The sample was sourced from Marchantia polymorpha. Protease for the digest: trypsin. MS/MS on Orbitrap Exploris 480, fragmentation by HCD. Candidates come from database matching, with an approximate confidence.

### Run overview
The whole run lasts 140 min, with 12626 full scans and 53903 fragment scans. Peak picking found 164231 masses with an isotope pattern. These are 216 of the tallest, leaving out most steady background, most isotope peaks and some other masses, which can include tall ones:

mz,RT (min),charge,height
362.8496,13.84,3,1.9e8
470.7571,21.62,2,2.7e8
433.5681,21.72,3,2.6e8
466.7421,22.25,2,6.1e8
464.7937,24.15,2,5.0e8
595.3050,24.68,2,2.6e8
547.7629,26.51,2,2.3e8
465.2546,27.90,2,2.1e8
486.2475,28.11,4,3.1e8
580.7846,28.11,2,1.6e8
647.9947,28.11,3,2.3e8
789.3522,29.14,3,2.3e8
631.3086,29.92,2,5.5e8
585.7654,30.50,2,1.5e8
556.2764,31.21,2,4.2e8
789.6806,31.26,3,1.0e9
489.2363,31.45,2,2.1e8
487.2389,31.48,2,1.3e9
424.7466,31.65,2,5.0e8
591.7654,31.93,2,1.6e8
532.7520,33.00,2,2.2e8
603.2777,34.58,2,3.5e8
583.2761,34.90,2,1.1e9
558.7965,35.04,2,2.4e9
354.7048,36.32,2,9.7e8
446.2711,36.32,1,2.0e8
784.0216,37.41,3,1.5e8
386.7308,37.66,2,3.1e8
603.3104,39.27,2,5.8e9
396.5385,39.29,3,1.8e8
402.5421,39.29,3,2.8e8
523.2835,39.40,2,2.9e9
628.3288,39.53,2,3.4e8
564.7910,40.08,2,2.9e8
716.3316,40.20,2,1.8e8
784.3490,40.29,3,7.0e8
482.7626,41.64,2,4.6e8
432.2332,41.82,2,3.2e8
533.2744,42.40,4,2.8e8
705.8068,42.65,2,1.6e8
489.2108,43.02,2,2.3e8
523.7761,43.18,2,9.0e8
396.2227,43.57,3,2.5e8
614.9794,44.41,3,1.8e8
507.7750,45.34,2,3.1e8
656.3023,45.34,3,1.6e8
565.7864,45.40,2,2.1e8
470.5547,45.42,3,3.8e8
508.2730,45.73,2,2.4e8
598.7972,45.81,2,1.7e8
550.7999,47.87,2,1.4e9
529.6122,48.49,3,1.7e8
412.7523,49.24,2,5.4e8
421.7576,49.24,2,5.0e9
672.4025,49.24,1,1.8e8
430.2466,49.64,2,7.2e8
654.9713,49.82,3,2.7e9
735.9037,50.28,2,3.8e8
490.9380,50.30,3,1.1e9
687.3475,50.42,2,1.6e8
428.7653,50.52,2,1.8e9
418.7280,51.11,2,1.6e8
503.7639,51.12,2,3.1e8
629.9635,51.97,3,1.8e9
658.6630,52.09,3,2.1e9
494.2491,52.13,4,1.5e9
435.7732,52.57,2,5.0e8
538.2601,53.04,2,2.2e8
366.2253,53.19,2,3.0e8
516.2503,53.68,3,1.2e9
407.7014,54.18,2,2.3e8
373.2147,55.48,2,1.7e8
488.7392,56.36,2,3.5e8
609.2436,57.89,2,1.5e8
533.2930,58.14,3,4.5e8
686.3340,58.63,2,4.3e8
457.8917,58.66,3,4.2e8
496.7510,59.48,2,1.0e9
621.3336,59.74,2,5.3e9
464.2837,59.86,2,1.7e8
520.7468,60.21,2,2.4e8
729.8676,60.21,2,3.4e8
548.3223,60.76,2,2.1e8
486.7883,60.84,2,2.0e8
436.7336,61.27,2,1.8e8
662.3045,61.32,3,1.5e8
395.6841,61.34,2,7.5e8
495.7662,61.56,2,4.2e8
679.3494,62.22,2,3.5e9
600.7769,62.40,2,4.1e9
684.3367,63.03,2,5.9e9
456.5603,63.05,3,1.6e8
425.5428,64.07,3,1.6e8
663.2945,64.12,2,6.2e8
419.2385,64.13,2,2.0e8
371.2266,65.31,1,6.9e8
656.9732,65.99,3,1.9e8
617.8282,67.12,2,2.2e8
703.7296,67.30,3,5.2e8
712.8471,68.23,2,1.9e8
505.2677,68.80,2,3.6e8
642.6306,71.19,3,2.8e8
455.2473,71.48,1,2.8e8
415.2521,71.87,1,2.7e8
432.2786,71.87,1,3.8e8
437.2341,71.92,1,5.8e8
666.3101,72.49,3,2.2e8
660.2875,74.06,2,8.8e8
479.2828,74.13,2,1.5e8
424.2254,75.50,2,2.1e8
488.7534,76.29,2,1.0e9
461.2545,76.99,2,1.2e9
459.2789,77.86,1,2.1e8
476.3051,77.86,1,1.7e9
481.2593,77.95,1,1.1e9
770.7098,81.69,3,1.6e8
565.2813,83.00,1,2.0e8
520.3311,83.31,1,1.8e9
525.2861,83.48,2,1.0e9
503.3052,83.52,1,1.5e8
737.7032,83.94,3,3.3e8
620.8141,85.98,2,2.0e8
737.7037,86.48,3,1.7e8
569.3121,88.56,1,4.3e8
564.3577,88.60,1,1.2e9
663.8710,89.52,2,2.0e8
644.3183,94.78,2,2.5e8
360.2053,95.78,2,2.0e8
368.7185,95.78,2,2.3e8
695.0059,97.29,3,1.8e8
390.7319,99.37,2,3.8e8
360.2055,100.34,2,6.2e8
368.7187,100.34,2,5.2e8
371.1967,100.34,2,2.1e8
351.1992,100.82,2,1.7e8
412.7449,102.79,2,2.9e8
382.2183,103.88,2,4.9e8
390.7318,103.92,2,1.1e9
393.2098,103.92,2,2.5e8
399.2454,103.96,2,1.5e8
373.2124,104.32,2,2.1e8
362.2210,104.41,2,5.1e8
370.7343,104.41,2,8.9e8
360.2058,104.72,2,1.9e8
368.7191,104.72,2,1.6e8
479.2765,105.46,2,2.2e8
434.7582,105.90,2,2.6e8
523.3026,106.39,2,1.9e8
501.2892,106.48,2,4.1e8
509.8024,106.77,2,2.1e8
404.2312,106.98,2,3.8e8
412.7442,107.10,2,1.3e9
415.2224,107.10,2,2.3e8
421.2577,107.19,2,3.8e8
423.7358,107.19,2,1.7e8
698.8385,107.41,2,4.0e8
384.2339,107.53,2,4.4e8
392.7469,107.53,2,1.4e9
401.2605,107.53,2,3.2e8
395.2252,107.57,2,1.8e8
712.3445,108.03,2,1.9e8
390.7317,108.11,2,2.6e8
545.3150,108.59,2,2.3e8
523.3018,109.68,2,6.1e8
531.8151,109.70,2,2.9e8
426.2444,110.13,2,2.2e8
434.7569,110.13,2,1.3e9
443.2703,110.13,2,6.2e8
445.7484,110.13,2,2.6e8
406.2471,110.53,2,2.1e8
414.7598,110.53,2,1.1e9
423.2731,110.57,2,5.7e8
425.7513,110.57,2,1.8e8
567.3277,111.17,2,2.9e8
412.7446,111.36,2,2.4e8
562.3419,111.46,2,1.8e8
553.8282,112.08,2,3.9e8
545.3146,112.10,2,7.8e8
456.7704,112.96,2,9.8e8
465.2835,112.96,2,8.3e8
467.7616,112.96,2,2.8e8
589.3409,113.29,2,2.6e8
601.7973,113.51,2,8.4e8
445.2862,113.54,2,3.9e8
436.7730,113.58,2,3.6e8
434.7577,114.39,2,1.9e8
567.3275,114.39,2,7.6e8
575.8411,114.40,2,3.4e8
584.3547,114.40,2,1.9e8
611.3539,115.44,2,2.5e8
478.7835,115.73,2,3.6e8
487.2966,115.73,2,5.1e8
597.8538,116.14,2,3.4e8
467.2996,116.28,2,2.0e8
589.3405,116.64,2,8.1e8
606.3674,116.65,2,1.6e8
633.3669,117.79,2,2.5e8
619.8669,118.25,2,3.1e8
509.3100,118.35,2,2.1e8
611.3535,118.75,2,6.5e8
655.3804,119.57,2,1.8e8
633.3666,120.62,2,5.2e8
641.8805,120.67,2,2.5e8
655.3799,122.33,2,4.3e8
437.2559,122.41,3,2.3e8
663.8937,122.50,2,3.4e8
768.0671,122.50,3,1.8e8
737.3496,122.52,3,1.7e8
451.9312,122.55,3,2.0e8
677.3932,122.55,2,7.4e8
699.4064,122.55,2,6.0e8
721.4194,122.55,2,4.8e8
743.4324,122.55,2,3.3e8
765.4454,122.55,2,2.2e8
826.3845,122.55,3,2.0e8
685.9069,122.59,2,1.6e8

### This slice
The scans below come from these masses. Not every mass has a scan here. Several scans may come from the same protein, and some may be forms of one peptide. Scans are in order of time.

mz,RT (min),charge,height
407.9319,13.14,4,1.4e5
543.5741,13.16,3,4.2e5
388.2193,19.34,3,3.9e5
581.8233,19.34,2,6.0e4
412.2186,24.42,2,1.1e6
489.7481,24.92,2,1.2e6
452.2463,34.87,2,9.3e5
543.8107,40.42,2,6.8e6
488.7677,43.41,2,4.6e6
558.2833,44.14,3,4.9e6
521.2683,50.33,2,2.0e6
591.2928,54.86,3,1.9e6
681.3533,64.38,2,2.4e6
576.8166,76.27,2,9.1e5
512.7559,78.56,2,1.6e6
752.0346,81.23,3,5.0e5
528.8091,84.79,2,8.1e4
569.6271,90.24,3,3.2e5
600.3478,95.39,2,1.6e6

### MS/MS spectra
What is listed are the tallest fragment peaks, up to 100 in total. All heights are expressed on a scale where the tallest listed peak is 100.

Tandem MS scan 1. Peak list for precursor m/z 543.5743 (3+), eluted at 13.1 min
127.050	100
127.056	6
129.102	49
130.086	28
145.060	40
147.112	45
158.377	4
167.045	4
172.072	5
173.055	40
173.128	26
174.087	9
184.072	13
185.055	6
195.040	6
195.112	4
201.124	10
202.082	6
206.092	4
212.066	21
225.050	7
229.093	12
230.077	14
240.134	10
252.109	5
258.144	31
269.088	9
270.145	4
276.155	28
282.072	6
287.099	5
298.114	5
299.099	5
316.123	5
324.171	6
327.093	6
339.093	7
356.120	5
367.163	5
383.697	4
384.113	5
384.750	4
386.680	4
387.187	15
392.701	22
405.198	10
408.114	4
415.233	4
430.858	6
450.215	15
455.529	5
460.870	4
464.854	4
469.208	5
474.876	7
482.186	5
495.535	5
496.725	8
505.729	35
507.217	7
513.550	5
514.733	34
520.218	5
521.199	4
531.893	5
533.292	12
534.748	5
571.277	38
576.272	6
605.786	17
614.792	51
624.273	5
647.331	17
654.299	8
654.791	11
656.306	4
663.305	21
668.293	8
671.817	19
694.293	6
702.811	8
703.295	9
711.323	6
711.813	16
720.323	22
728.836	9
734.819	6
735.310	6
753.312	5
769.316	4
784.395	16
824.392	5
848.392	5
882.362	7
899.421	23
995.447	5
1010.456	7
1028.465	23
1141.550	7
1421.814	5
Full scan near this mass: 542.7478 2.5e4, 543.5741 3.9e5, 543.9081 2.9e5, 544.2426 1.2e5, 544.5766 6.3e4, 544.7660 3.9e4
Putative IDs:
1. GDNNSLEDHNKEEK, probability 99%
Protein: Kinesin motor domain-containing protein (AXG93_3789s1140, A0A176WFF7)
Interpreted peaks: {"y10++": 614.79, "y1-H2O+": 129.10, "y1+": 147.11, "a2+": 145.06, "b2+": 173.06, "y9++": 571.28, "y8-H2O++": 505.73, "y8++": 514.73, "y2-H2O+": 258.14, "y1-NH3+": 130.09, "y2+": 276.16, "internal-SL-CO": 173.13, "y8+": 1028.47, "y7+": 899.42, "y6++": 392.70, "y12-NH3++": 720.32, "y11-NH3++": 663.31, "y11++": 671.82, "y5+": 647.33, "y10-H2O++": 605.79, "y6+": 784.40, "y3-H2O+": 387.19, "y7++": 450.22, "internal-DN": 230.08, "internal-NS-H2O": 184.07, "internal-NN": 229.09, "y4+": 533.29, "internal-SL": 201.12, "y3+": 405.20, "y12++": 728.84, "b3-H2O+": 269.09, "internal-NS-CO": 174.09, "y8-H2O+": 1010.46, "y9+": 1141.55, "internal-NS": 202.08, "y5++": 324.17, "internal-HN": 252.11, "b4-NH3+": 384.11, "internal-NNS-H2O": 298.11, "internal-NNS": 316.12, "b3+": 287.10, "y6-H2O++": 383.70}

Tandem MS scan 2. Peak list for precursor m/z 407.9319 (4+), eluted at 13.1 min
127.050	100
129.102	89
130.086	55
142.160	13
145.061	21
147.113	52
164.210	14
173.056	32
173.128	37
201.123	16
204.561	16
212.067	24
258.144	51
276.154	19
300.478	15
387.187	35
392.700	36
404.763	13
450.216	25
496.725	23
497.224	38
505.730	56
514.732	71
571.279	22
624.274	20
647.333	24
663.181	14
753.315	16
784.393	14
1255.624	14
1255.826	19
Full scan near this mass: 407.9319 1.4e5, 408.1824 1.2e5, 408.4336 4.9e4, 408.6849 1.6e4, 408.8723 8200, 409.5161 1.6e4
Same neutral mass as scan 1, at another charge and at about the same time. The peaks in common include scan 1's y1+, y2+, y5+, y6+, y6++, y7++, y8++ and y9++.
Putative IDs:
1. GDNNSLEDHNKEEK, probability 99%
Protein: Kinesin motor domain-containing protein (AXG93_3789s1140, A0A176WFF7)
Interpreted peaks: {"y1-H2O+": 129.10, "y8++": 514.73, "y8-H2O++": 505.73, "y1-NH3+": 130.09, "y1+": 147.11, "y2-H2O+": 258.14, "internal-SL-CO": 173.13, "y6++": 392.70, "y3-H2O+": 387.19, "b2+": 173.06, "y7++": 450.22, "y5+": 647.33, "y9++": 571.28, "a2+": 145.06, "y2+": 276.15, "internal-SL": 201.12, "y7+++": 300.48, "y6+": 784.39}

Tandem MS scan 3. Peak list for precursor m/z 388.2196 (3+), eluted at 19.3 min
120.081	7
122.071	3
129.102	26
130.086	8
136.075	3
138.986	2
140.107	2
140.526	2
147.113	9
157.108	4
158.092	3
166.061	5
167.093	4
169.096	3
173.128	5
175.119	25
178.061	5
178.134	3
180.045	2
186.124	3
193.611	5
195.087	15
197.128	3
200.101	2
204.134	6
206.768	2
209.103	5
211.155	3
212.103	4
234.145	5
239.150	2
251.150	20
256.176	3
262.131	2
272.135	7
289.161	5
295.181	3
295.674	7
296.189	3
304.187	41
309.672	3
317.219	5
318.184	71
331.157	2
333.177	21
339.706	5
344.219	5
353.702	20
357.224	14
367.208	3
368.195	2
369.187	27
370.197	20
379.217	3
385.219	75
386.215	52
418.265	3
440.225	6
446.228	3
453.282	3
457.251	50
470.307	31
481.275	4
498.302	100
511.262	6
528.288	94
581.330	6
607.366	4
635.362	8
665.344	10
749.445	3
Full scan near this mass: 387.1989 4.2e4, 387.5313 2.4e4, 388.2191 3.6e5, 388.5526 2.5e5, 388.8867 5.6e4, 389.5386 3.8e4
Putative IDs:
1. RVEIHAAPNR, probability 99%
Protein: Kinesin motor domain-containing protein (AXG93_3789s1140, A0A176WFF7)
Interpreted peaks: {"b4+": 498.30, "y5+": 528.29, "b3+": 385.22, "b5++": 318.18, "y3+": 386.22, "y4+": 457.25, "a4+": 470.31, "y3-NH3+": 369.19, "y1+": 175.12, "y6++": 333.18, "b6++": 353.70, "internal-IH": 251.15, "a3+": 357.22, "y6+": 665.34, "b5+": 635.36, "y2-NH3+": 272.14, "b2-NH3++": 120.08, "y5-NH3+": 511.26, "y4-NH3+": 440.23, "y3++": 193.61, "y2+": 289.16, "internal-HA": 209.10, "internal-PN": 212.10, "y1-H2O+": 157.11, "a5+": 607.37, "b4-NH3+": 481.28, "b5-NH3++": 309.67, "b3-H2O+": 367.21, "y1-NH3+": 158.09, "internal-AP": 169.10, "b2+": 256.18, "b2-NH3+": 239.15, "b3-NH3+": 368.20}

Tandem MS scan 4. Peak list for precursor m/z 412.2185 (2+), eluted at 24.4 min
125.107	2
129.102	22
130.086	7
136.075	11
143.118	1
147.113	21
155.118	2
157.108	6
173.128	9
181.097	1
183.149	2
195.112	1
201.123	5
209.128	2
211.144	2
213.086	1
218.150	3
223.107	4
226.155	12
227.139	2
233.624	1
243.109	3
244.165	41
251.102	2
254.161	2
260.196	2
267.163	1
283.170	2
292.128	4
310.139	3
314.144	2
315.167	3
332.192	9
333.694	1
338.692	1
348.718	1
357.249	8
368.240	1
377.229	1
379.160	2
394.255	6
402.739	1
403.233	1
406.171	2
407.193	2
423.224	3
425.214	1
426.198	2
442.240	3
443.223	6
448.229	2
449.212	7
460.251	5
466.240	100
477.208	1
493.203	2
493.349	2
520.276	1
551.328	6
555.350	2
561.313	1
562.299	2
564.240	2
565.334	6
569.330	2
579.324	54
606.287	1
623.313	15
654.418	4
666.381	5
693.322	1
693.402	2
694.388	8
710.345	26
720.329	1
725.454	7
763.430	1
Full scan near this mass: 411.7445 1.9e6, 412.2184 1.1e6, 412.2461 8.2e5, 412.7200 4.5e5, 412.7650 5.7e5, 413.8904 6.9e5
Putative IDs:
1. LSYQNAK, probability 99%
Protein: Kinesin motor domain-containing protein (AXG93_3789s1140, A0A176WFF7)
Interpreted peaks: {"y6+": 710.35, "y1-H2O+": 129.10, "y1+": 147.11, "y5+": 623.31, "immonium Y": 136.08, "y3+": 332.19, "a2+": 173.13, "y1-NH3+": 130.09, "y4-NH3+": 443.22, "y4+": 460.25, "b2+": 201.12, "y3-NH3+": 315.17, "y4-H2O+": 442.24, "y2+": 218.15, "internal-YQN": 406.17, "internal-QNA": 314.14, "internal-SYQ": 379.16, "internal-SYQN": 493.20, "y6-NH3+": 693.32, "b5+": 606.29, "internal-YQNA": 477.21}
Likely interfering peptide: RPPDLPK (2+), giving y2+ 244.17, b2+ 254.16, y3+ 357.25, b4+ 466.24, y5+ 569.33, b5+ 579.32, y6+ 666.38

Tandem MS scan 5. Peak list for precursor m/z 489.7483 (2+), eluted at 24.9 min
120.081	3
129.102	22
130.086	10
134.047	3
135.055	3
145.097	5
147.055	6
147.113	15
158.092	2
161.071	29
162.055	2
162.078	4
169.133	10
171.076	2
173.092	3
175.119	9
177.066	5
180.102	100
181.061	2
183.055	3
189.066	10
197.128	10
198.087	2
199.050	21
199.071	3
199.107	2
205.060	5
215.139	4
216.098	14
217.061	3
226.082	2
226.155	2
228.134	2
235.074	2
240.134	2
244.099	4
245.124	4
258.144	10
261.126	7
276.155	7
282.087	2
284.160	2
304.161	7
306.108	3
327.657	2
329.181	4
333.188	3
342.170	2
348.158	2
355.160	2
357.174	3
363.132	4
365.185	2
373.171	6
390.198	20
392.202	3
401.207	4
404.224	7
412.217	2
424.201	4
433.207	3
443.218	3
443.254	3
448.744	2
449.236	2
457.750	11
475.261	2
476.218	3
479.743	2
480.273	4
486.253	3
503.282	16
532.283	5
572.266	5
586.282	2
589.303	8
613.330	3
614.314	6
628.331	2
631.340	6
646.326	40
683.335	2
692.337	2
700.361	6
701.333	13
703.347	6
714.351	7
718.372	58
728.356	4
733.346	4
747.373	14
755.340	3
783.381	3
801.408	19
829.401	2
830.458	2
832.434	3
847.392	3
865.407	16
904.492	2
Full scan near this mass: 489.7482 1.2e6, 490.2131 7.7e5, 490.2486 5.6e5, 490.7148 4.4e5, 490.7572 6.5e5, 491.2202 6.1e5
Putative IDs:
1. LM(+15.99)SQLNEK, probability 99%
Protein: Kinesin motor domain-containing protein (AXG93_3789s1140, A0A176WFF7)
Interpreted peaks: {"y6+": 718.37, "y1-H2O+": 129.10, "y3+": 390.20, "y7-CH4SO+": 801.41, "y7+": 865.41, "y4+": 503.28, "y1+": 147.11, "p-CH4SO++": 457.75, "y2-H2O+": 258.14, "y1-NH3+": 130.09, "b2-CH4SO+": 197.13, "b5+": 589.30, "y2+": 276.16, "b2+": 261.13, "y3-NH3+": 373.17, "y6-H2O+": 700.36, "y5+": 631.34, "b6+": 703.35, "y5-NH3+": 614.31, "internal-SQL": 329.18, "y7-CH4SO++": 401.21, "internal-M(+15.99)SQ": 363.13, "y7-H2O++": 424.20, "y7-H2O+": 847.39, "internal-LNE": 357.17, "b4+": 476.22, "y4-NH3+": 486.25, "y7++": 433.21, "y5-H2O+": 613.33, "b3-CH4SO+": 284.16, "b4-CH4SO+": 412.22, "b3+": 348.16}

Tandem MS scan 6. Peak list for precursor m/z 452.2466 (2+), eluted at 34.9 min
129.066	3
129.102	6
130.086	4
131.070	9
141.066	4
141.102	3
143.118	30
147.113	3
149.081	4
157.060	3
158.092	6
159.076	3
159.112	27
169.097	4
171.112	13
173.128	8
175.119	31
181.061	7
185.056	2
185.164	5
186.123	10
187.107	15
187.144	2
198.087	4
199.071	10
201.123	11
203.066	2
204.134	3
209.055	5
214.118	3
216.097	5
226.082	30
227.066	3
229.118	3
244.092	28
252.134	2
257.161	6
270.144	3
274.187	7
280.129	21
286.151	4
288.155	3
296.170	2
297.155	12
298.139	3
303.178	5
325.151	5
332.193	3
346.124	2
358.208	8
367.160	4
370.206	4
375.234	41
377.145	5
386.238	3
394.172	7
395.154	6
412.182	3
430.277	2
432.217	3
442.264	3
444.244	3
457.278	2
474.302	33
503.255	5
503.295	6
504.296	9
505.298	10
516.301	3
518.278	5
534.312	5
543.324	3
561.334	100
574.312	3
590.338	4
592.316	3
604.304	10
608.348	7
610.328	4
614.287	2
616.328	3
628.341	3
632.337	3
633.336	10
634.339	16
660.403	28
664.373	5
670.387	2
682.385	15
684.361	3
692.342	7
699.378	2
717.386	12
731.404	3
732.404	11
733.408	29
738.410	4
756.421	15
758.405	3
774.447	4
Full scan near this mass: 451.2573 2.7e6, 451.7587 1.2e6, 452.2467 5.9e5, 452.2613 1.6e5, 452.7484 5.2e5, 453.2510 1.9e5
Putative IDs:
1. ENVSVTVR, probability 99%
Protein: Kinesin motor domain-containing protein (AXG93_3789s1140, A0A176WFF7)
Interpreted peaks: {"y5+": 561.33, "y3+": 375.23, "y4+": 474.30, "y1+": 175.12, "b2-H2O+": 226.08, "b2+": 244.09, "y6+": 660.40, "internal-VS-CO": 159.11, "internal-VS": 187.11, "internal-VT": 201.12, "internal-NV-CO": 186.12, "internal-VT-CO": 173.13, "y3-NH3+": 358.21, "y2+": 274.19, "y1-NH3+": 158.09, "y2-NH3+": 257.16, "b3-H2O+": 325.15, "a2+": 216.10, "y7+": 774.45, "internal-VS-H2O": 169.10, "y5-H2O+": 543.32, "internal-SVT": 288.16, "internal-NV": 214.12, "b4-H2O+": 412.18, "b2-NH3+": 227.07, "internal-SVT-H2O": 270.14, "y4-NH3+": 457.28}

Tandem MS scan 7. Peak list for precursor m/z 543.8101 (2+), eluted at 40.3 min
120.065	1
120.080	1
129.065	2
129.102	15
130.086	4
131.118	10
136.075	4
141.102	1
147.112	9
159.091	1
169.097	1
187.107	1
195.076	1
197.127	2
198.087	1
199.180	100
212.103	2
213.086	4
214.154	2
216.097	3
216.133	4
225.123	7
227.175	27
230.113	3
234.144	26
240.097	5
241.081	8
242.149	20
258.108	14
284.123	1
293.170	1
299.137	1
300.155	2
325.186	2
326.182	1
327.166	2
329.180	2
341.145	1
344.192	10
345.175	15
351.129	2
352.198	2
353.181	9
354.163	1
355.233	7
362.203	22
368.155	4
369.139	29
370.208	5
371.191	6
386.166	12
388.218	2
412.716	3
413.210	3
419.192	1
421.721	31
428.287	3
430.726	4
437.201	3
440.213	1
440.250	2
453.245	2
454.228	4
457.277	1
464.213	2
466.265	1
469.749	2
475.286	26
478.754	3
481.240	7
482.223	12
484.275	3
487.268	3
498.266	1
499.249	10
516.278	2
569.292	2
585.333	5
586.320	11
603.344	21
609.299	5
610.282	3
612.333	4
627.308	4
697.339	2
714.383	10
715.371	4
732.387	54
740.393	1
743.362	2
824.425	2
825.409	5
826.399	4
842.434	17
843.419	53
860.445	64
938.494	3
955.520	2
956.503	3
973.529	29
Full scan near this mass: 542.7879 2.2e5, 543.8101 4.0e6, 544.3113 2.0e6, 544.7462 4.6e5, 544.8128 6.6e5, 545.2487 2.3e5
Putative IDs:
1. ILQEQLQSK, probability 99%
Protein: Kinesin motor domain-containing protein (AXG93_3789s1140, A0A176WFF7)
Interpreted peaks: {"a2+": 199.18, "y7+": 860.45, "y6+": 732.39, "y7-NH3+": 843.42, "y7-H2O++": 421.72, "y8+": 973.53, "b2+": 227.18, "y2+": 234.14, "y4+": 475.29, "y3+": 362.20, "y5+": 603.34, "internal-LQ": 242.15, "y7-H2O+": 842.43, "y3-NH3+": 345.18, "y1-H2O+": 129.10, "internal-QE": 258.11, "internal-QEQ": 386.17, "y5-NH3+": 586.32, "y3-H2O+": 344.19, "internal-LQEQ": 499.25, "y6-H2O+": 714.38, "y1+": 147.11, "internal-LQE-H2O": 353.18, "b3+": 355.23, "internal-LQE": 371.19, "internal-QE-H2O": 240.10, "internal-QLQ": 370.21, "y5-H2O+": 585.33, "internal-QEQ-H2O": 368.16, "y7++": 430.73, "b5+": 612.33, "y2-H2O+": 216.13, "y1-NH3+": 130.09, "internal-QE-CO": 230.11, "y8-NH3+": 956.50, "y8++": 487.27, "internal-QS": 216.10, "y8-NH3++": 478.75, "b4+": 484.28, "internal-LQS": 329.18, "internal-LQ-CO": 214.15, "y8-H2O+": 955.52, "internal-QS-H2O": 198.09, "y5-H2O++": 293.17, "y4-H2O+": 457.28, "b4-H2O+": 466.27}

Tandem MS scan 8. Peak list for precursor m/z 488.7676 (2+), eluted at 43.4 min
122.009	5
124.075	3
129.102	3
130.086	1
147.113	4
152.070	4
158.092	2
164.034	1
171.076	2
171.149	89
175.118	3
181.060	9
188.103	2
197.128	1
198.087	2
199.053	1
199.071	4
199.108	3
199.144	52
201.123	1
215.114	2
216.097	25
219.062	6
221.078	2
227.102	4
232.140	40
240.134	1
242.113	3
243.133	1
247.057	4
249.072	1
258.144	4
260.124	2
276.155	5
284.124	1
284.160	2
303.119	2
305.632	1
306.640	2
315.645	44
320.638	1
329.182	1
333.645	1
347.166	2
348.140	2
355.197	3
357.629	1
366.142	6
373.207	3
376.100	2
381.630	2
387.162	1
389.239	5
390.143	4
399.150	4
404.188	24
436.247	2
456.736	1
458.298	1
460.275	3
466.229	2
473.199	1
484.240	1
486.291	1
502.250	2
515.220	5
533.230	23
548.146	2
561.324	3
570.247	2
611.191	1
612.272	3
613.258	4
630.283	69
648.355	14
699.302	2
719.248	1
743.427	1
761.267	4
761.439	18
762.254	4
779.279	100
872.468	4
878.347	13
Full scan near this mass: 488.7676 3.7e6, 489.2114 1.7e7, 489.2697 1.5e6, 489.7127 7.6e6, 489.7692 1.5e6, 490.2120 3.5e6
Putative IDs:
1. SQLSTALEK, probability 90%
Protein: Kinesin motor domain-containing protein (AXG93_3789s1140, A0A176WFF7)
Interpreted peaks: {"b2+": 216.10, "y7+": 761.44, "y6+": 648.36, "y2+": 276.16, "y3+": 389.24, "y8-NH3+": 872.47, "y1+": 147.11, "y2-H2O+": 258.14, "b2-NH3+": 199.07, "y5+": 561.32, "y4+": 460.28, "y1-H2O+": 129.10, "a2+": 188.10, "y8-H2O++": 436.25, "b2-H2O+": 198.09, "b3+": 329.18, "y1-NH3+": 130.09, "y7-H2O+": 743.43}

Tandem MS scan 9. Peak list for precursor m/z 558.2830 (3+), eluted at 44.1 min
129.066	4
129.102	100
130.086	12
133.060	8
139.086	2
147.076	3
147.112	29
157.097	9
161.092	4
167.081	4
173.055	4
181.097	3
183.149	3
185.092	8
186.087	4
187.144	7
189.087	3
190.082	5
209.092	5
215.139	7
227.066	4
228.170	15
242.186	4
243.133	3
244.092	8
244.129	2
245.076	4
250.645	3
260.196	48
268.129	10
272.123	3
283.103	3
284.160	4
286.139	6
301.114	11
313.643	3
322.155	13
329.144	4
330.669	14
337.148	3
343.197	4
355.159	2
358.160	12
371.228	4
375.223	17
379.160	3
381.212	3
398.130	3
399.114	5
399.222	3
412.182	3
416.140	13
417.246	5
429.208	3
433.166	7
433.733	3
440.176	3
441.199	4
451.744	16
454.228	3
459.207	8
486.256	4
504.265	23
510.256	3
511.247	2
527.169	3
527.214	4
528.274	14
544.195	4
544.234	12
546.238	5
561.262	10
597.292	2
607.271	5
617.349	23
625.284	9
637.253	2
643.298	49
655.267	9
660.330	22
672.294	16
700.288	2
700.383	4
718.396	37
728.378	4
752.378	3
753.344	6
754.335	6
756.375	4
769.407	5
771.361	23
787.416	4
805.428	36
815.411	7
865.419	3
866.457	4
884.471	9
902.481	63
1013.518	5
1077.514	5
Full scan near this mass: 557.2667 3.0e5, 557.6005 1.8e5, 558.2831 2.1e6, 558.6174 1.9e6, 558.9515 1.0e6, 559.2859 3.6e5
Putative IDs:
1. VKDGQDQPSTLEDIK, probability 99%
Protein: Kinesin motor domain-containing protein (AXG93_3789s1140, A0A176WFF7)
Interpreted peaks: {"y1-H2O+": 129.10, "y8+": 902.48, "b6+": 643.30, "y2+": 260.20, "y6+": 718.40, "y7+": 805.43, "y1+": 147.11, "b7+": 771.36, "y4+": 504.27, "y5+": 617.35, "y3+": 375.22, "y8++": 451.74, "b2+": 228.17, "b5+": 528.27, "b6++": 322.16, "internal-DGQD": 416.14, "y1-NH3+": 130.09, "internal-LED": 358.16, "internal-DGQ": 301.11, "internal-PST-H2O": 268.13, "internal-PS-CO": 157.10, "y8-H2O+": 884.47, "internal-PS": 185.09, "internal-TLED": 459.21, "internal-QD": 244.09, "internal-TL-CO": 187.14, "internal-TL": 215.14, "internal-PST": 286.14, "b7-NH3+": 754.34, "b7-H2O+": 753.34, "y9-NH3+": 1013.52, "b3+": 343.20, "y4-H2O+": 486.26, "internal-ED-H2O": 227.07, "internal-DG": 173.06, "internal-ED": 245.08, "y6-H2O+": 700.38, "y7-H2O+": 787.42, "y2-H2O+": 242.19, "internal-PS-H2O": 167.08, "internal-GQ": 186.09, "internal-ST-CO": 161.09, "internal-KDGQ": 429.21, "internal-PSTL": 399.22, "internal-LE": 243.13, "b6-NH3++": 313.64, "internal-ST": 189.09, "b5-NH3+": 511.25, "internal-KD": 244.13}

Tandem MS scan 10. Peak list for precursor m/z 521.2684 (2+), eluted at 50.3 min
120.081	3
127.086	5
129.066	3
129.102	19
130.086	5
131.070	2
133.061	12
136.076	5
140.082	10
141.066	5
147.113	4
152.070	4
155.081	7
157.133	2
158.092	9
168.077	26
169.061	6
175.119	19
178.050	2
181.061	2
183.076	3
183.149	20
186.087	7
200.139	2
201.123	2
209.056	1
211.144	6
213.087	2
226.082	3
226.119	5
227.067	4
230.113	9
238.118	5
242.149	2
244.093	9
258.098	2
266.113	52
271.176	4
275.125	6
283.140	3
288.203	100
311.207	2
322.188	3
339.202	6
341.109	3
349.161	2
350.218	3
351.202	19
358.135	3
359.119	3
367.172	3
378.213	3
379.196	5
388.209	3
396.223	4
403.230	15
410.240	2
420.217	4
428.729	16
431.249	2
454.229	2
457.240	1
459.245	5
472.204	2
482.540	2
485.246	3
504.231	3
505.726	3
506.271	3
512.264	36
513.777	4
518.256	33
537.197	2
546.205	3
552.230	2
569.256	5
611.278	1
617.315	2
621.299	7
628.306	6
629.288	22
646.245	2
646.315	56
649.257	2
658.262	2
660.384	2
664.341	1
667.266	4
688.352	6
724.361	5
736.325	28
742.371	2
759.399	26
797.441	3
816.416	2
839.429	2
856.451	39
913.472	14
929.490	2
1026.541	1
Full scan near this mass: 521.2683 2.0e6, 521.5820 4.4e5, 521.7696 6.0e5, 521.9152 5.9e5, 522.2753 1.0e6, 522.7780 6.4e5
Putative IDs:
1. QGPLQDDLR, probability 99%
Protein: Kinesin motor domain-containing protein (AXG93_3789s1140, A0A176WFF7)
Interpreted peaks: {"y2+": 288.20, "y5+": 646.32, "b3-NH3+": 266.11, "y7+": 856.45, "p-H2O++": 512.26, "y4+": 518.26, "b7-H2O+": 736.33, "y6+": 759.40, "b2-H2O+": 168.08, "y5-NH3+": 629.29, "internal-PL-CO": 183.15, "y1+": 175.12, "y7++": 428.73, "y3+": 403.23, "y8+": 913.47, "a2+": 158.09, "internal-QD": 244.09, "internal-GP": 155.08, "b2+": 186.09, "b6-H2O+": 621.30, "internal-PL": 211.14, "b2-NH3+": 169.06, "y5-H2O+": 628.31, "internal-PLQ": 339.20, "internal-GP-CO": 127.09, "b4-NH3+": 379.20, "internal-PLQDD": 569.26, "y2-NH3+": 271.18, "y7-NH3++": 420.22, "b4+": 396.22, "b3+": 283.14, "b4-H2O+": 378.21, "internal-QDD": 359.12, "b5-H2O+": 506.27, "y6-NH3+": 742.37, "internal-LQDD": 472.20, "internal-PLQD": 454.23, "internal-LQ": 242.15, "y7-NH3+": 839.43, "y8++": 457.24}

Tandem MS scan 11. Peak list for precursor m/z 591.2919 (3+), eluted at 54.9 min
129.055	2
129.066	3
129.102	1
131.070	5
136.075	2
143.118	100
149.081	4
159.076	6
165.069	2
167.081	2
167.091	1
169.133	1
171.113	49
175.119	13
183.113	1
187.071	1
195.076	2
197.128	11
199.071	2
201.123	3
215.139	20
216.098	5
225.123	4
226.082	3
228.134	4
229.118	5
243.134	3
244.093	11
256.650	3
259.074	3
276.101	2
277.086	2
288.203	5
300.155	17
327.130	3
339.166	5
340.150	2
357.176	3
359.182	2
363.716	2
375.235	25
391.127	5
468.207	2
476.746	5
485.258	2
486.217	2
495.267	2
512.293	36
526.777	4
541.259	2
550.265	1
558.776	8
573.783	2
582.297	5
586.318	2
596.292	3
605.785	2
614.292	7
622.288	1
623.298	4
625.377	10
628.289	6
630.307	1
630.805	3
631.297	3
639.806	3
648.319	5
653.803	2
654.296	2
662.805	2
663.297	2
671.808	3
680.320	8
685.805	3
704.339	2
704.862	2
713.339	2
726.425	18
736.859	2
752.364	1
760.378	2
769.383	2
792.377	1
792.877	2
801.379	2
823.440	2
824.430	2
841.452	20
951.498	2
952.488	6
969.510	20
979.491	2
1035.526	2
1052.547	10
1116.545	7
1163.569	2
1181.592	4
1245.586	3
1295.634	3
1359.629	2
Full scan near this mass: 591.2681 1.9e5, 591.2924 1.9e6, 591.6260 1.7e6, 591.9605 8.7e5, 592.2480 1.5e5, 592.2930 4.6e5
Putative IDs:
1. AVEINEM(+15.99)QDTIHSLR, probability 99%
Protein: Kinesin motor domain-containing protein (AXG93_3789s1140, A0A176WFF7)
Interpreted peaks: {"a2+": 143.12, "b2+": 171.11, "y4+": 512.29, "y3+": 375.24, "y7+": 841.45, "internal-TI": 215.14, "y8+": 969.51, "y6+": 726.43, "b3+": 300.16, "y1+": 175.12, "internal-TI-H2O": 197.13, "internal-NE": 244.09, "y9-CH4SO+": 1052.55, "y5+": 625.38, "y9++": 558.78, "y11++": 680.32, "y9+": 1116.55, "y10-H2O++": 614.29, "y8-NH3+": 952.49, "y11-CH4SO++": 648.32, "internal-NEM(+15.99)": 391.13, "internal-NE-CO": 216.10, "y2+": 288.20, "internal-VE": 229.12, "y8-NH3++": 476.75, "internal-EIN-H2O": 339.17, "y10-CH4SO+": 1181.59, "y9-CH4SO++": 526.78, "internal-EI-H2O": 225.12, "y10++": 623.30, "internal-IN": 228.13, "y11-CH4SO+": 1295.63, "internal-NE-H2O": 226.08, "y11-NH3++": 671.81, "y4++": 256.65, "internal-EIN": 357.18, "internal-SL": 201.12, "internal-EI": 243.13, "internal-EM(+15.99)-H2O": 259.07, "y10+": 1245.59, "internal-M(+15.99)Q": 276.10, "y12++": 736.86, "y8++": 485.26, "y13++": 801.38, "y12-CH4SO++": 704.86, "y11+": 1359.63, "internal-EM(+15.99)": 277.09, "y13-CH4SO++": 769.38, "y13-H2O++ M+1": 792.88, "y4-NH3+": 495.27, "y6++": 363.72, "y7-NH3+": 824.43, "y8-H2O+": 951.50, "y7-H2O+": 823.44, "internal-EINE": 486.22, "y13-H2O++": 792.38, "y9-NH3++": 550.27, "internal-SL-H2O": 183.11}

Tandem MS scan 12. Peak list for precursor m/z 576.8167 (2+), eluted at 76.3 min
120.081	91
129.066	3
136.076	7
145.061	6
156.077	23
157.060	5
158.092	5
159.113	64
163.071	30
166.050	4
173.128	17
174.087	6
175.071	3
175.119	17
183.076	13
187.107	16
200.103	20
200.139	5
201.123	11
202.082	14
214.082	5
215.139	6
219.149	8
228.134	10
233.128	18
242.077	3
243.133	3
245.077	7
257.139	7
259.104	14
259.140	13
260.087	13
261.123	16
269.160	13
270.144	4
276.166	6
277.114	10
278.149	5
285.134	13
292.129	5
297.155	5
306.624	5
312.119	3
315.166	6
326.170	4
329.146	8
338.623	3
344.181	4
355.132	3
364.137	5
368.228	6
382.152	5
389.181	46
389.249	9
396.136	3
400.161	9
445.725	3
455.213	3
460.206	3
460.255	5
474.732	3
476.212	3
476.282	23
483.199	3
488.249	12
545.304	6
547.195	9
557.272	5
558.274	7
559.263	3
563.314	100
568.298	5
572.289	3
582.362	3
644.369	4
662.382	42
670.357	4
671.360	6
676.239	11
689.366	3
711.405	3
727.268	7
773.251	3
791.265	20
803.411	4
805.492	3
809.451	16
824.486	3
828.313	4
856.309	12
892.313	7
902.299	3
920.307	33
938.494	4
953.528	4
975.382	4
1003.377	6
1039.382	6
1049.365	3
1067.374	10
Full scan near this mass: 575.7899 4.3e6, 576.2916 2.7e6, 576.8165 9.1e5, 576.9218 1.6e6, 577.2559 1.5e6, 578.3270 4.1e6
Putative IDs:
1. AQELETIVLH, probability 90%
Protein: Kinesin motor domain-containing protein (AXG93_3789s1140, A0A176WFF7)
Interpreted peaks: {"y1+": 156.08, "b2+": 200.10, "b2-NH3+": 183.08, "y2+": 269.16, "b3+": 329.15, "y3+": 368.23, "p-NH3++": 568.30, "y8+": 953.53, "y6+": 711.41, "y5+": 582.36, "b3-NH3+": 312.12, "y7+": 824.49}

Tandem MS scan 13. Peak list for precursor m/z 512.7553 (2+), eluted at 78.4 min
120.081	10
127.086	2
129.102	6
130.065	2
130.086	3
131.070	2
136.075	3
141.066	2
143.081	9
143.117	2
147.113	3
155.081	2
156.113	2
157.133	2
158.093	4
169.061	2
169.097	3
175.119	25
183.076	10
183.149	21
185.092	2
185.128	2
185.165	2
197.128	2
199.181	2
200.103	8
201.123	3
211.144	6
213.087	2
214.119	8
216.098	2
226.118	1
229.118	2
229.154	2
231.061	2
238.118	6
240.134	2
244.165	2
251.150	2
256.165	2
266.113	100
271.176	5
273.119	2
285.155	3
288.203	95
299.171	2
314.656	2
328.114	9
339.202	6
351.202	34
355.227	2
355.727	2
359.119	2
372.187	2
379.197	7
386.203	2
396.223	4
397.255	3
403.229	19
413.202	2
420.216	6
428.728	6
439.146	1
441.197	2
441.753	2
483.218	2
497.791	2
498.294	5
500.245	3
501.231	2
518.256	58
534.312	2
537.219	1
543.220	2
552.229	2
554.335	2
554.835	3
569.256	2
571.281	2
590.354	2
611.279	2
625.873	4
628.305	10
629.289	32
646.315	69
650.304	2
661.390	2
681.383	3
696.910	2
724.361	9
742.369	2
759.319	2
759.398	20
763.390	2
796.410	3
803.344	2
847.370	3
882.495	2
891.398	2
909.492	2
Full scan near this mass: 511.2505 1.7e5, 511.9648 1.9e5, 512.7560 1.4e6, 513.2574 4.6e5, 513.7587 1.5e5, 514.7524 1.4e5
Relative to scan 10, the neutral mass is about 17.03 Da lighter. Shared peaks include scan 10's y1+, y2+, y3+, y4+, y5+, y6+ and y7++. Moved by the same mass: that scan's b2+ to 169.06, b3+ to 266.11, b4+ to 379.20.
Putative IDs:
1. (-17.03)-QGPLQDDLR, probability 99%
Protein: Kinesin motor domain-containing protein (AXG93_3789s1140, A0A176WFF7)
Interpreted peaks: {"b3+": 266.11, "y2+": 288.20, "y5+": 646.32, "y4+": 518.26, "a4+": 351.20, "y5-NH3+": 629.29, "y1+": 175.12, "internal-PL-CO": 183.15, "y6+": 759.40, "y3+": 403.23, "y5-H2O+": 628.31, "b4+": 379.20, "y7-NH3++": 420.22, "internal-PL": 211.14, "internal-PLQ": 339.20, "y7++": 428.73, "a3+": 238.12, "y2-NH3+": 271.18, "internal-GPLQ": 396.22, "y1-NH3+": 158.09, "internal-DL-CO": 201.12, "y4-H2O+": 500.25, "internal-DD": 231.06, "a2+": 141.07, "internal-GP": 155.08, "y6-NH3+": 742.37, "internal-QDD": 359.12, "internal-PLQDD": 569.26, "y3-NH3+": 386.20, "y4-NH3+": 501.23, "b2+": 169.06, "internal-GP-CO": 127.09, "y5-H2O++": 314.66, "internal-DL": 229.12}

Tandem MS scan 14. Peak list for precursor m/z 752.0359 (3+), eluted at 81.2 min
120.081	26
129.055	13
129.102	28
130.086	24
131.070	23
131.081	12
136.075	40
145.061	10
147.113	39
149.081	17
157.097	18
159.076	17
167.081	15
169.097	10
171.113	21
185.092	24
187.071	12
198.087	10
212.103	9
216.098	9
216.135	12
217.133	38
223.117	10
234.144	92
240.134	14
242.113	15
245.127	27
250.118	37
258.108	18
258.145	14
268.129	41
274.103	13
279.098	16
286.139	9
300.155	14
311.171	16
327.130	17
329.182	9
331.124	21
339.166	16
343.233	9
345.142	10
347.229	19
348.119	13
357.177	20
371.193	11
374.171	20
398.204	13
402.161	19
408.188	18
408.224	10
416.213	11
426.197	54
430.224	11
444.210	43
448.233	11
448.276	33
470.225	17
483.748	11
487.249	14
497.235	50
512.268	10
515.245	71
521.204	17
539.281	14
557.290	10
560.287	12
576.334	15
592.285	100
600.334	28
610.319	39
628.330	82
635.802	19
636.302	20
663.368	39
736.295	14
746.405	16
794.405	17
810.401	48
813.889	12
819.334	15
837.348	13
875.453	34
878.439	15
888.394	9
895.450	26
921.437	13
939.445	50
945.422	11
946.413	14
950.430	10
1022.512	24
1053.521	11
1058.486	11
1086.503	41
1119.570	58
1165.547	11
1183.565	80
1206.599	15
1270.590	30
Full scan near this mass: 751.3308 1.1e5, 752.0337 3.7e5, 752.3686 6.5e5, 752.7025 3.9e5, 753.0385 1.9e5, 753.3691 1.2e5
Putative IDs:
1. IGSADALPSTASPFEM(+15.99)SQTISK, probability 99%
Protein: Kinesin motor domain-containing protein (AXG93_3789s1140, A0A176WFF7)
Interpreted peaks: {"y10++": 592.29, "y2+": 234.14, "b7+": 628.33, "y10+": 1183.57, "b6+": 515.25, "y10-CH4SO+": 1119.57, "b5-H2O+": 426.20, "b6-H2O+": 497.24, "y8+": 939.45, "y7+": 810.40, "b5+": 444.21, "y9+": 1086.50, "internal-PST-H2O": 268.13, "y1+": 147.11, "b7-H2O+": 610.32, "y6+": 663.37, "internal-PF-CO": 217.13, "y4+": 448.28, "y11+": 1270.59, "y1-H2O+": 129.10, "a7+": 600.33, "internal-PF": 245.13, "b10-H2O+": 895.45, "immonium F": 120.08, "y9-CH4SO+": 1022.51, "internal-PS": 185.09, "y1-NH3+": 130.09, "b2+": 171.11, "internal-GSAD": 331.12, "internal-PSTA": 357.18, "internal-PFE": 374.17, "y11++ M+1": 636.30, "y11++": 635.80, "y3+": 347.23, "internal-ADA": 258.11, "internal-PS-CO": 157.10, "internal-SA": 159.08, "b9-H2O+": 794.41, "internal-PFEM(+15.99)": 521.20, "y8++": 470.23, "b4-H2O+": 311.17, "y7-CH4SO+": 746.41, "y5+": 576.33, "internal-PS-H2O": 167.08, "y11-CH4SO+": 1206.60, "b3+": 258.15, "internal-DAL": 300.16, "b3-H2O+": 240.13, "a6+": 487.25, "internal-PFEM(+15.99)SQ": 736.30, "internal-SAD": 274.10, "y8-H2O+": 921.44, "y10-CH4SO++": 560.29, "internal-AD": 187.07, "y2-H2O+": 216.14, "y15++": 813.89, "internal-SA-CO": 131.08, "y10-H2O+": 1165.55, "internal-ADAL": 371.19, "a5+": 416.21, "b12-H2O+": 1053.52, "internal-SADA": 345.14, "internal-GS": 145.06, "internal-SQ-H2O": 198.09, "internal-SQ": 216.10, "internal-PST": 286.14, "b4+": 329.18}

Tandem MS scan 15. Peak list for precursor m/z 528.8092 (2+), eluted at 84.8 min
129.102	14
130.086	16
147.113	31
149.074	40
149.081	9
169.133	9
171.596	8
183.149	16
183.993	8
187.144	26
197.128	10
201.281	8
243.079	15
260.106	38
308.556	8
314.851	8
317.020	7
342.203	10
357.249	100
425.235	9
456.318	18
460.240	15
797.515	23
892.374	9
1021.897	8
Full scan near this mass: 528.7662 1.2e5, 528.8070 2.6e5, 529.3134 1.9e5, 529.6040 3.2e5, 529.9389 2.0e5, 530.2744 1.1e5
Putative IDs:
1. MQLDIVPIK, probability 99%
Protein: Kinesin motor domain-containing protein (AXG93_3789s1140, A0A176WFF7)
Interpreted peaks: {"y3+": 357.25, "b2+": 260.11, "y1+": 147.11, "y7+": 797.52, "y4+": 456.32, "y1-NH3+": 130.09, "b2-NH3+": 243.08, "y1-H2O+": 129.10, "internal-LDI": 342.20, "internal-VP": 197.13, "internal-VP-CO": 169.13}

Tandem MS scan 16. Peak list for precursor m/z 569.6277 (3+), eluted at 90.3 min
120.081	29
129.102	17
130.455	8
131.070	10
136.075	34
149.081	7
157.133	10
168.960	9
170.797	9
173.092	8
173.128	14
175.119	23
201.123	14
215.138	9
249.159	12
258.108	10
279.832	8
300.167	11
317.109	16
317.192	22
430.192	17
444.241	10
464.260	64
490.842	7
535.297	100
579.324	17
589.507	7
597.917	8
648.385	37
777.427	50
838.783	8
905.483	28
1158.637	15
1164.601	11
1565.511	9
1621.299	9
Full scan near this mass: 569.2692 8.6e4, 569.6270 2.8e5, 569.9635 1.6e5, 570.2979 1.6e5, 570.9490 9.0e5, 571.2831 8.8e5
Putative IDs:
1. LSNDLSTAQELAFAAR, probability 99%
Protein: Kinesin motor domain-containing protein (AXG93_3789s1140, A0A176WFF7)
Interpreted peaks: {"y5+": 535.30, "y4+": 464.26, "y7+": 777.43, "y6+": 648.39, "immonium F": 120.08, "y8+": 905.48, "y1+": 175.12, "y3+": 317.19, "b4+": 430.19, "internal-SND": 317.11, "b2+": 201.12, "a2+": 173.13, "y3-NH3+": 300.17, "y11+": 1164.60, "internal-QE": 258.11, "y8-H2O++": 444.24, "internal-TA": 173.09}

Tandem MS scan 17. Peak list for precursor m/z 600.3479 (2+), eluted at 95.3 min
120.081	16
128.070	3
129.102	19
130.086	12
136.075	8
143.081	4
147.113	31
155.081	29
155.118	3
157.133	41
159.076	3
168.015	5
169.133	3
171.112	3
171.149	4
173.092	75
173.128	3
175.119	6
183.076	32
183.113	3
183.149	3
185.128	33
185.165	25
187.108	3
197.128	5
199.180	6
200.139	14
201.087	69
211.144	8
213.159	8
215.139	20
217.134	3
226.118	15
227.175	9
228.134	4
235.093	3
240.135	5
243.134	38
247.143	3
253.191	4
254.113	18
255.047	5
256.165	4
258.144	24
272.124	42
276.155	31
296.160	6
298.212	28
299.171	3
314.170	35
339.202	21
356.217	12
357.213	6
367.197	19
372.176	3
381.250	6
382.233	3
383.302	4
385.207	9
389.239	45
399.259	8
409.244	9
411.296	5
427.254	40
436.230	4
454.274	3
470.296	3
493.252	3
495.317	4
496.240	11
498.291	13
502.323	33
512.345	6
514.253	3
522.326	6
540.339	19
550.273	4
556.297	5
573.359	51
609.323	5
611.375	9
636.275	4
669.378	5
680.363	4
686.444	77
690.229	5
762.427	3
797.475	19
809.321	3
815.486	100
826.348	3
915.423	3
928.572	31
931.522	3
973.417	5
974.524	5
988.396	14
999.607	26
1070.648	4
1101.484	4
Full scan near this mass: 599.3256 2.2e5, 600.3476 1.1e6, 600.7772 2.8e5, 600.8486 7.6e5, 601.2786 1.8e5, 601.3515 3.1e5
Putative IDs:
1. EAALELALLEK, probability 99%
Protein: Kinesin motor domain-containing protein (AXG93_3789s1140, A0A176WFF7)
Interpreted peaks: {"y7+": 815.49, "y6+": 686.44, "a2+": 173.09, "b2+": 201.09, "y5+": 573.36, "y3+": 389.24, "b3+": 272.12, "internal-AL-CO": 157.13, "internal-ALEL": 427.25, "internal-LE": 243.13, "internal-ALE": 314.17, "internal-AL": 185.13, "y4+": 502.32, "b2-H2O+": 183.08, "y1+": 147.11, "y8+": 928.57, "y2+": 276.16, "internal-LAL": 298.21, "y9+": 999.61, "y2-H2O+": 258.14, "internal-LE-CO": 215.14, "b4-H2O+": 367.20, "y1-H2O+": 129.10, "y7-H2O+": 797.48, "b3-H2O+": 254.11, "internal-LEL": 356.22, "y1-NH3+": 130.09, "b5-H2O+": 496.24, "b4+": 385.21, "internal-LL": 227.18, "internal-LL-CO": 199.18, "a4+": 357.21, "internal-ALE-H2O": 296.16, "b6-H2O+": 609.32, "internal-LALL": 411.30, "internal-AAL": 256.17, "y10+": 1070.65, "b7-H2O+": 680.36, "internal-AA": 143.08, "b5+": 514.25}

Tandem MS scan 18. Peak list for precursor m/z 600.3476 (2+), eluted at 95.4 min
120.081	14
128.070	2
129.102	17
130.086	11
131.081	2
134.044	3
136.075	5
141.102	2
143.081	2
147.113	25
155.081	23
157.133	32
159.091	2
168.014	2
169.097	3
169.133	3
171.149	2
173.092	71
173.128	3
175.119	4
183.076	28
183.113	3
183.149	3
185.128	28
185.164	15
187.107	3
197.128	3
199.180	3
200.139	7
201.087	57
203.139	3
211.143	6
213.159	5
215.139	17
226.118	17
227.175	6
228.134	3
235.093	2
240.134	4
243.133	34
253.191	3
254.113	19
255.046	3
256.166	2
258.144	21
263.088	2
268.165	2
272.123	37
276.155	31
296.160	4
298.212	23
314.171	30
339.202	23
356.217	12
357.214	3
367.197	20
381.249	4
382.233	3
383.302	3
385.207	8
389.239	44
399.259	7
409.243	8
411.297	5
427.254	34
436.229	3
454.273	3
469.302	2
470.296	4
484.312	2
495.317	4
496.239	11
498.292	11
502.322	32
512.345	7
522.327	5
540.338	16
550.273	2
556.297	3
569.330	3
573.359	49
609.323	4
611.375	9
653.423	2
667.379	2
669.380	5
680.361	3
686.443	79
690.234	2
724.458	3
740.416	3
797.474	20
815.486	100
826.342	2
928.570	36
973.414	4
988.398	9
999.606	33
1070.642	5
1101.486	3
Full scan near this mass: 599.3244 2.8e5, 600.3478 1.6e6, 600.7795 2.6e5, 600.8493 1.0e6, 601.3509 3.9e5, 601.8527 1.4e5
The same precursor as scan 17 and at about the same time. Shared peaks include that scan's y3+, y4+, y5+, y6+, y7+, y8+, y9+ and y10+.
Putative IDs:
1. EAALELALLEK, probability 99%
Protein: Kinesin motor domain-containing protein (AXG93_3789s1140, A0A176WFF7)
Interpreted peaks: {"y7+": 815.49, "y6+": 686.44, "a2+": 173.09, "b2+": 201.09, "y5+": 573.36, "y3+": 389.24, "b3+": 272.12, "y8+": 928.57, "internal-LE": 243.13, "internal-ALEL": 427.25, "y9+": 999.61, "internal-AL-CO": 157.13, "y4+": 502.32, "y2+": 276.16, "internal-ALE": 314.17, "internal-AL": 185.13, "b2-H2O+": 183.08, "y1+": 147.11, "internal-LAL": 298.21, "y2-H2O+": 258.14, "y7-H2O+": 797.47, "b4-H2O+": 367.20, "b3-H2O+": 254.11, "y1-H2O+": 129.10, "internal-LE-CO": 215.14, "internal-LEL": 356.22, "y1-NH3+": 130.09, "b5-H2O+": 496.24, "b4+": 385.21, "internal-LL": 227.18, "internal-LALL": 411.30, "y10+": 1070.64, "b6-H2O+": 609.32, "internal-ALE-H2O": 296.16, "a4+": 357.21, "internal-LL-CO": 199.18, "b7-H2O+": 680.36, "internal-AAL": 256.17, "internal-AA": 143.08, "y4-H2O+": 484.31}

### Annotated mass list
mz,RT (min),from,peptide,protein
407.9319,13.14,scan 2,GDNNSLEDHNKEEK,Kinesin motor domain-containing protein (A0A176WFF7)
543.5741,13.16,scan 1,GDNNSLEDHNKEEK,Kinesin motor domain-containing protein (A0A176WFF7)
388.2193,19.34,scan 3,RVEIHAAPNR,Kinesin motor domain-containing protein (A0A176WFF7)
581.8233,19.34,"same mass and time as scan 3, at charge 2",RVEIHAAPNR,Kinesin motor domain-containing protein (A0A176WFF7)
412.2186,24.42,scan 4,LSYQNAK,Kinesin motor domain-containing protein (A0A176WFF7)
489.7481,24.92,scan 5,LM(+15.99)SQLNEK,Kinesin motor domain-containing protein (A0A176WFF7)
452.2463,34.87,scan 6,ENVSVTVR,Kinesin motor domain-containing protein (A0A176WFF7)
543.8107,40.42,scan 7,ILQEQLQSK,Kinesin motor domain-containing protein (A0A176WFF7)
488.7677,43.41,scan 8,SQLSTALEK,Kinesin motor domain-containing protein (A0A176WFF7)
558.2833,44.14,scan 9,VKDGQDQPSTLEDIK,Kinesin motor domain-containing protein (A0A176WFF7)
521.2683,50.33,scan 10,QGPLQDDLR,Kinesin motor domain-containing protein (A0A176WFF7)
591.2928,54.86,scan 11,AVEINEM(+15.99)QDTIHSLR,Kinesin motor domain-containing protein (A0A176WFF7)
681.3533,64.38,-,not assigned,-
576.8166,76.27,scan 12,AQELETIVLH,Kinesin motor domain-containing protein (A0A176WFF7)
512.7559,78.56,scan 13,(-17.03)-QGPLQDDLR,Kinesin motor domain-containing protein (A0A176WFF7)
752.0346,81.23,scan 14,IGSADALPSTASPFEM(+15.99)SQTISK,Kinesin motor domain-containing protein (A0A176WFF7)
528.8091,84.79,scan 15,MQLDIVPIK,Kinesin motor domain-containing protein (A0A176WFF7)
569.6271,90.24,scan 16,LSNDLSTAQELAFAAR,Kinesin motor domain-containing protein (A0A176WFF7)
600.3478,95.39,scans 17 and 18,EAALELALLEK,Kinesin motor domain-containing protein (A0A176WFF7)

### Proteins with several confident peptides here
- Scans 1, 2, 3, 4, 5, 6, 7, 8, 9, 10, 11, 12, 13, 14, 15, 16, 17 and 18: 15 peptides of Kinesin motor domain-containing protein (AXG93_3789s1140, A0A176WFF7). These scans cover residues 164-171, 446-455, 601-614, 778-807, 820-852, 989-1011, 1075-1085, 1131-1139, 1158-1172, 1182-1191 and 1256-1264 of its 1335 residues.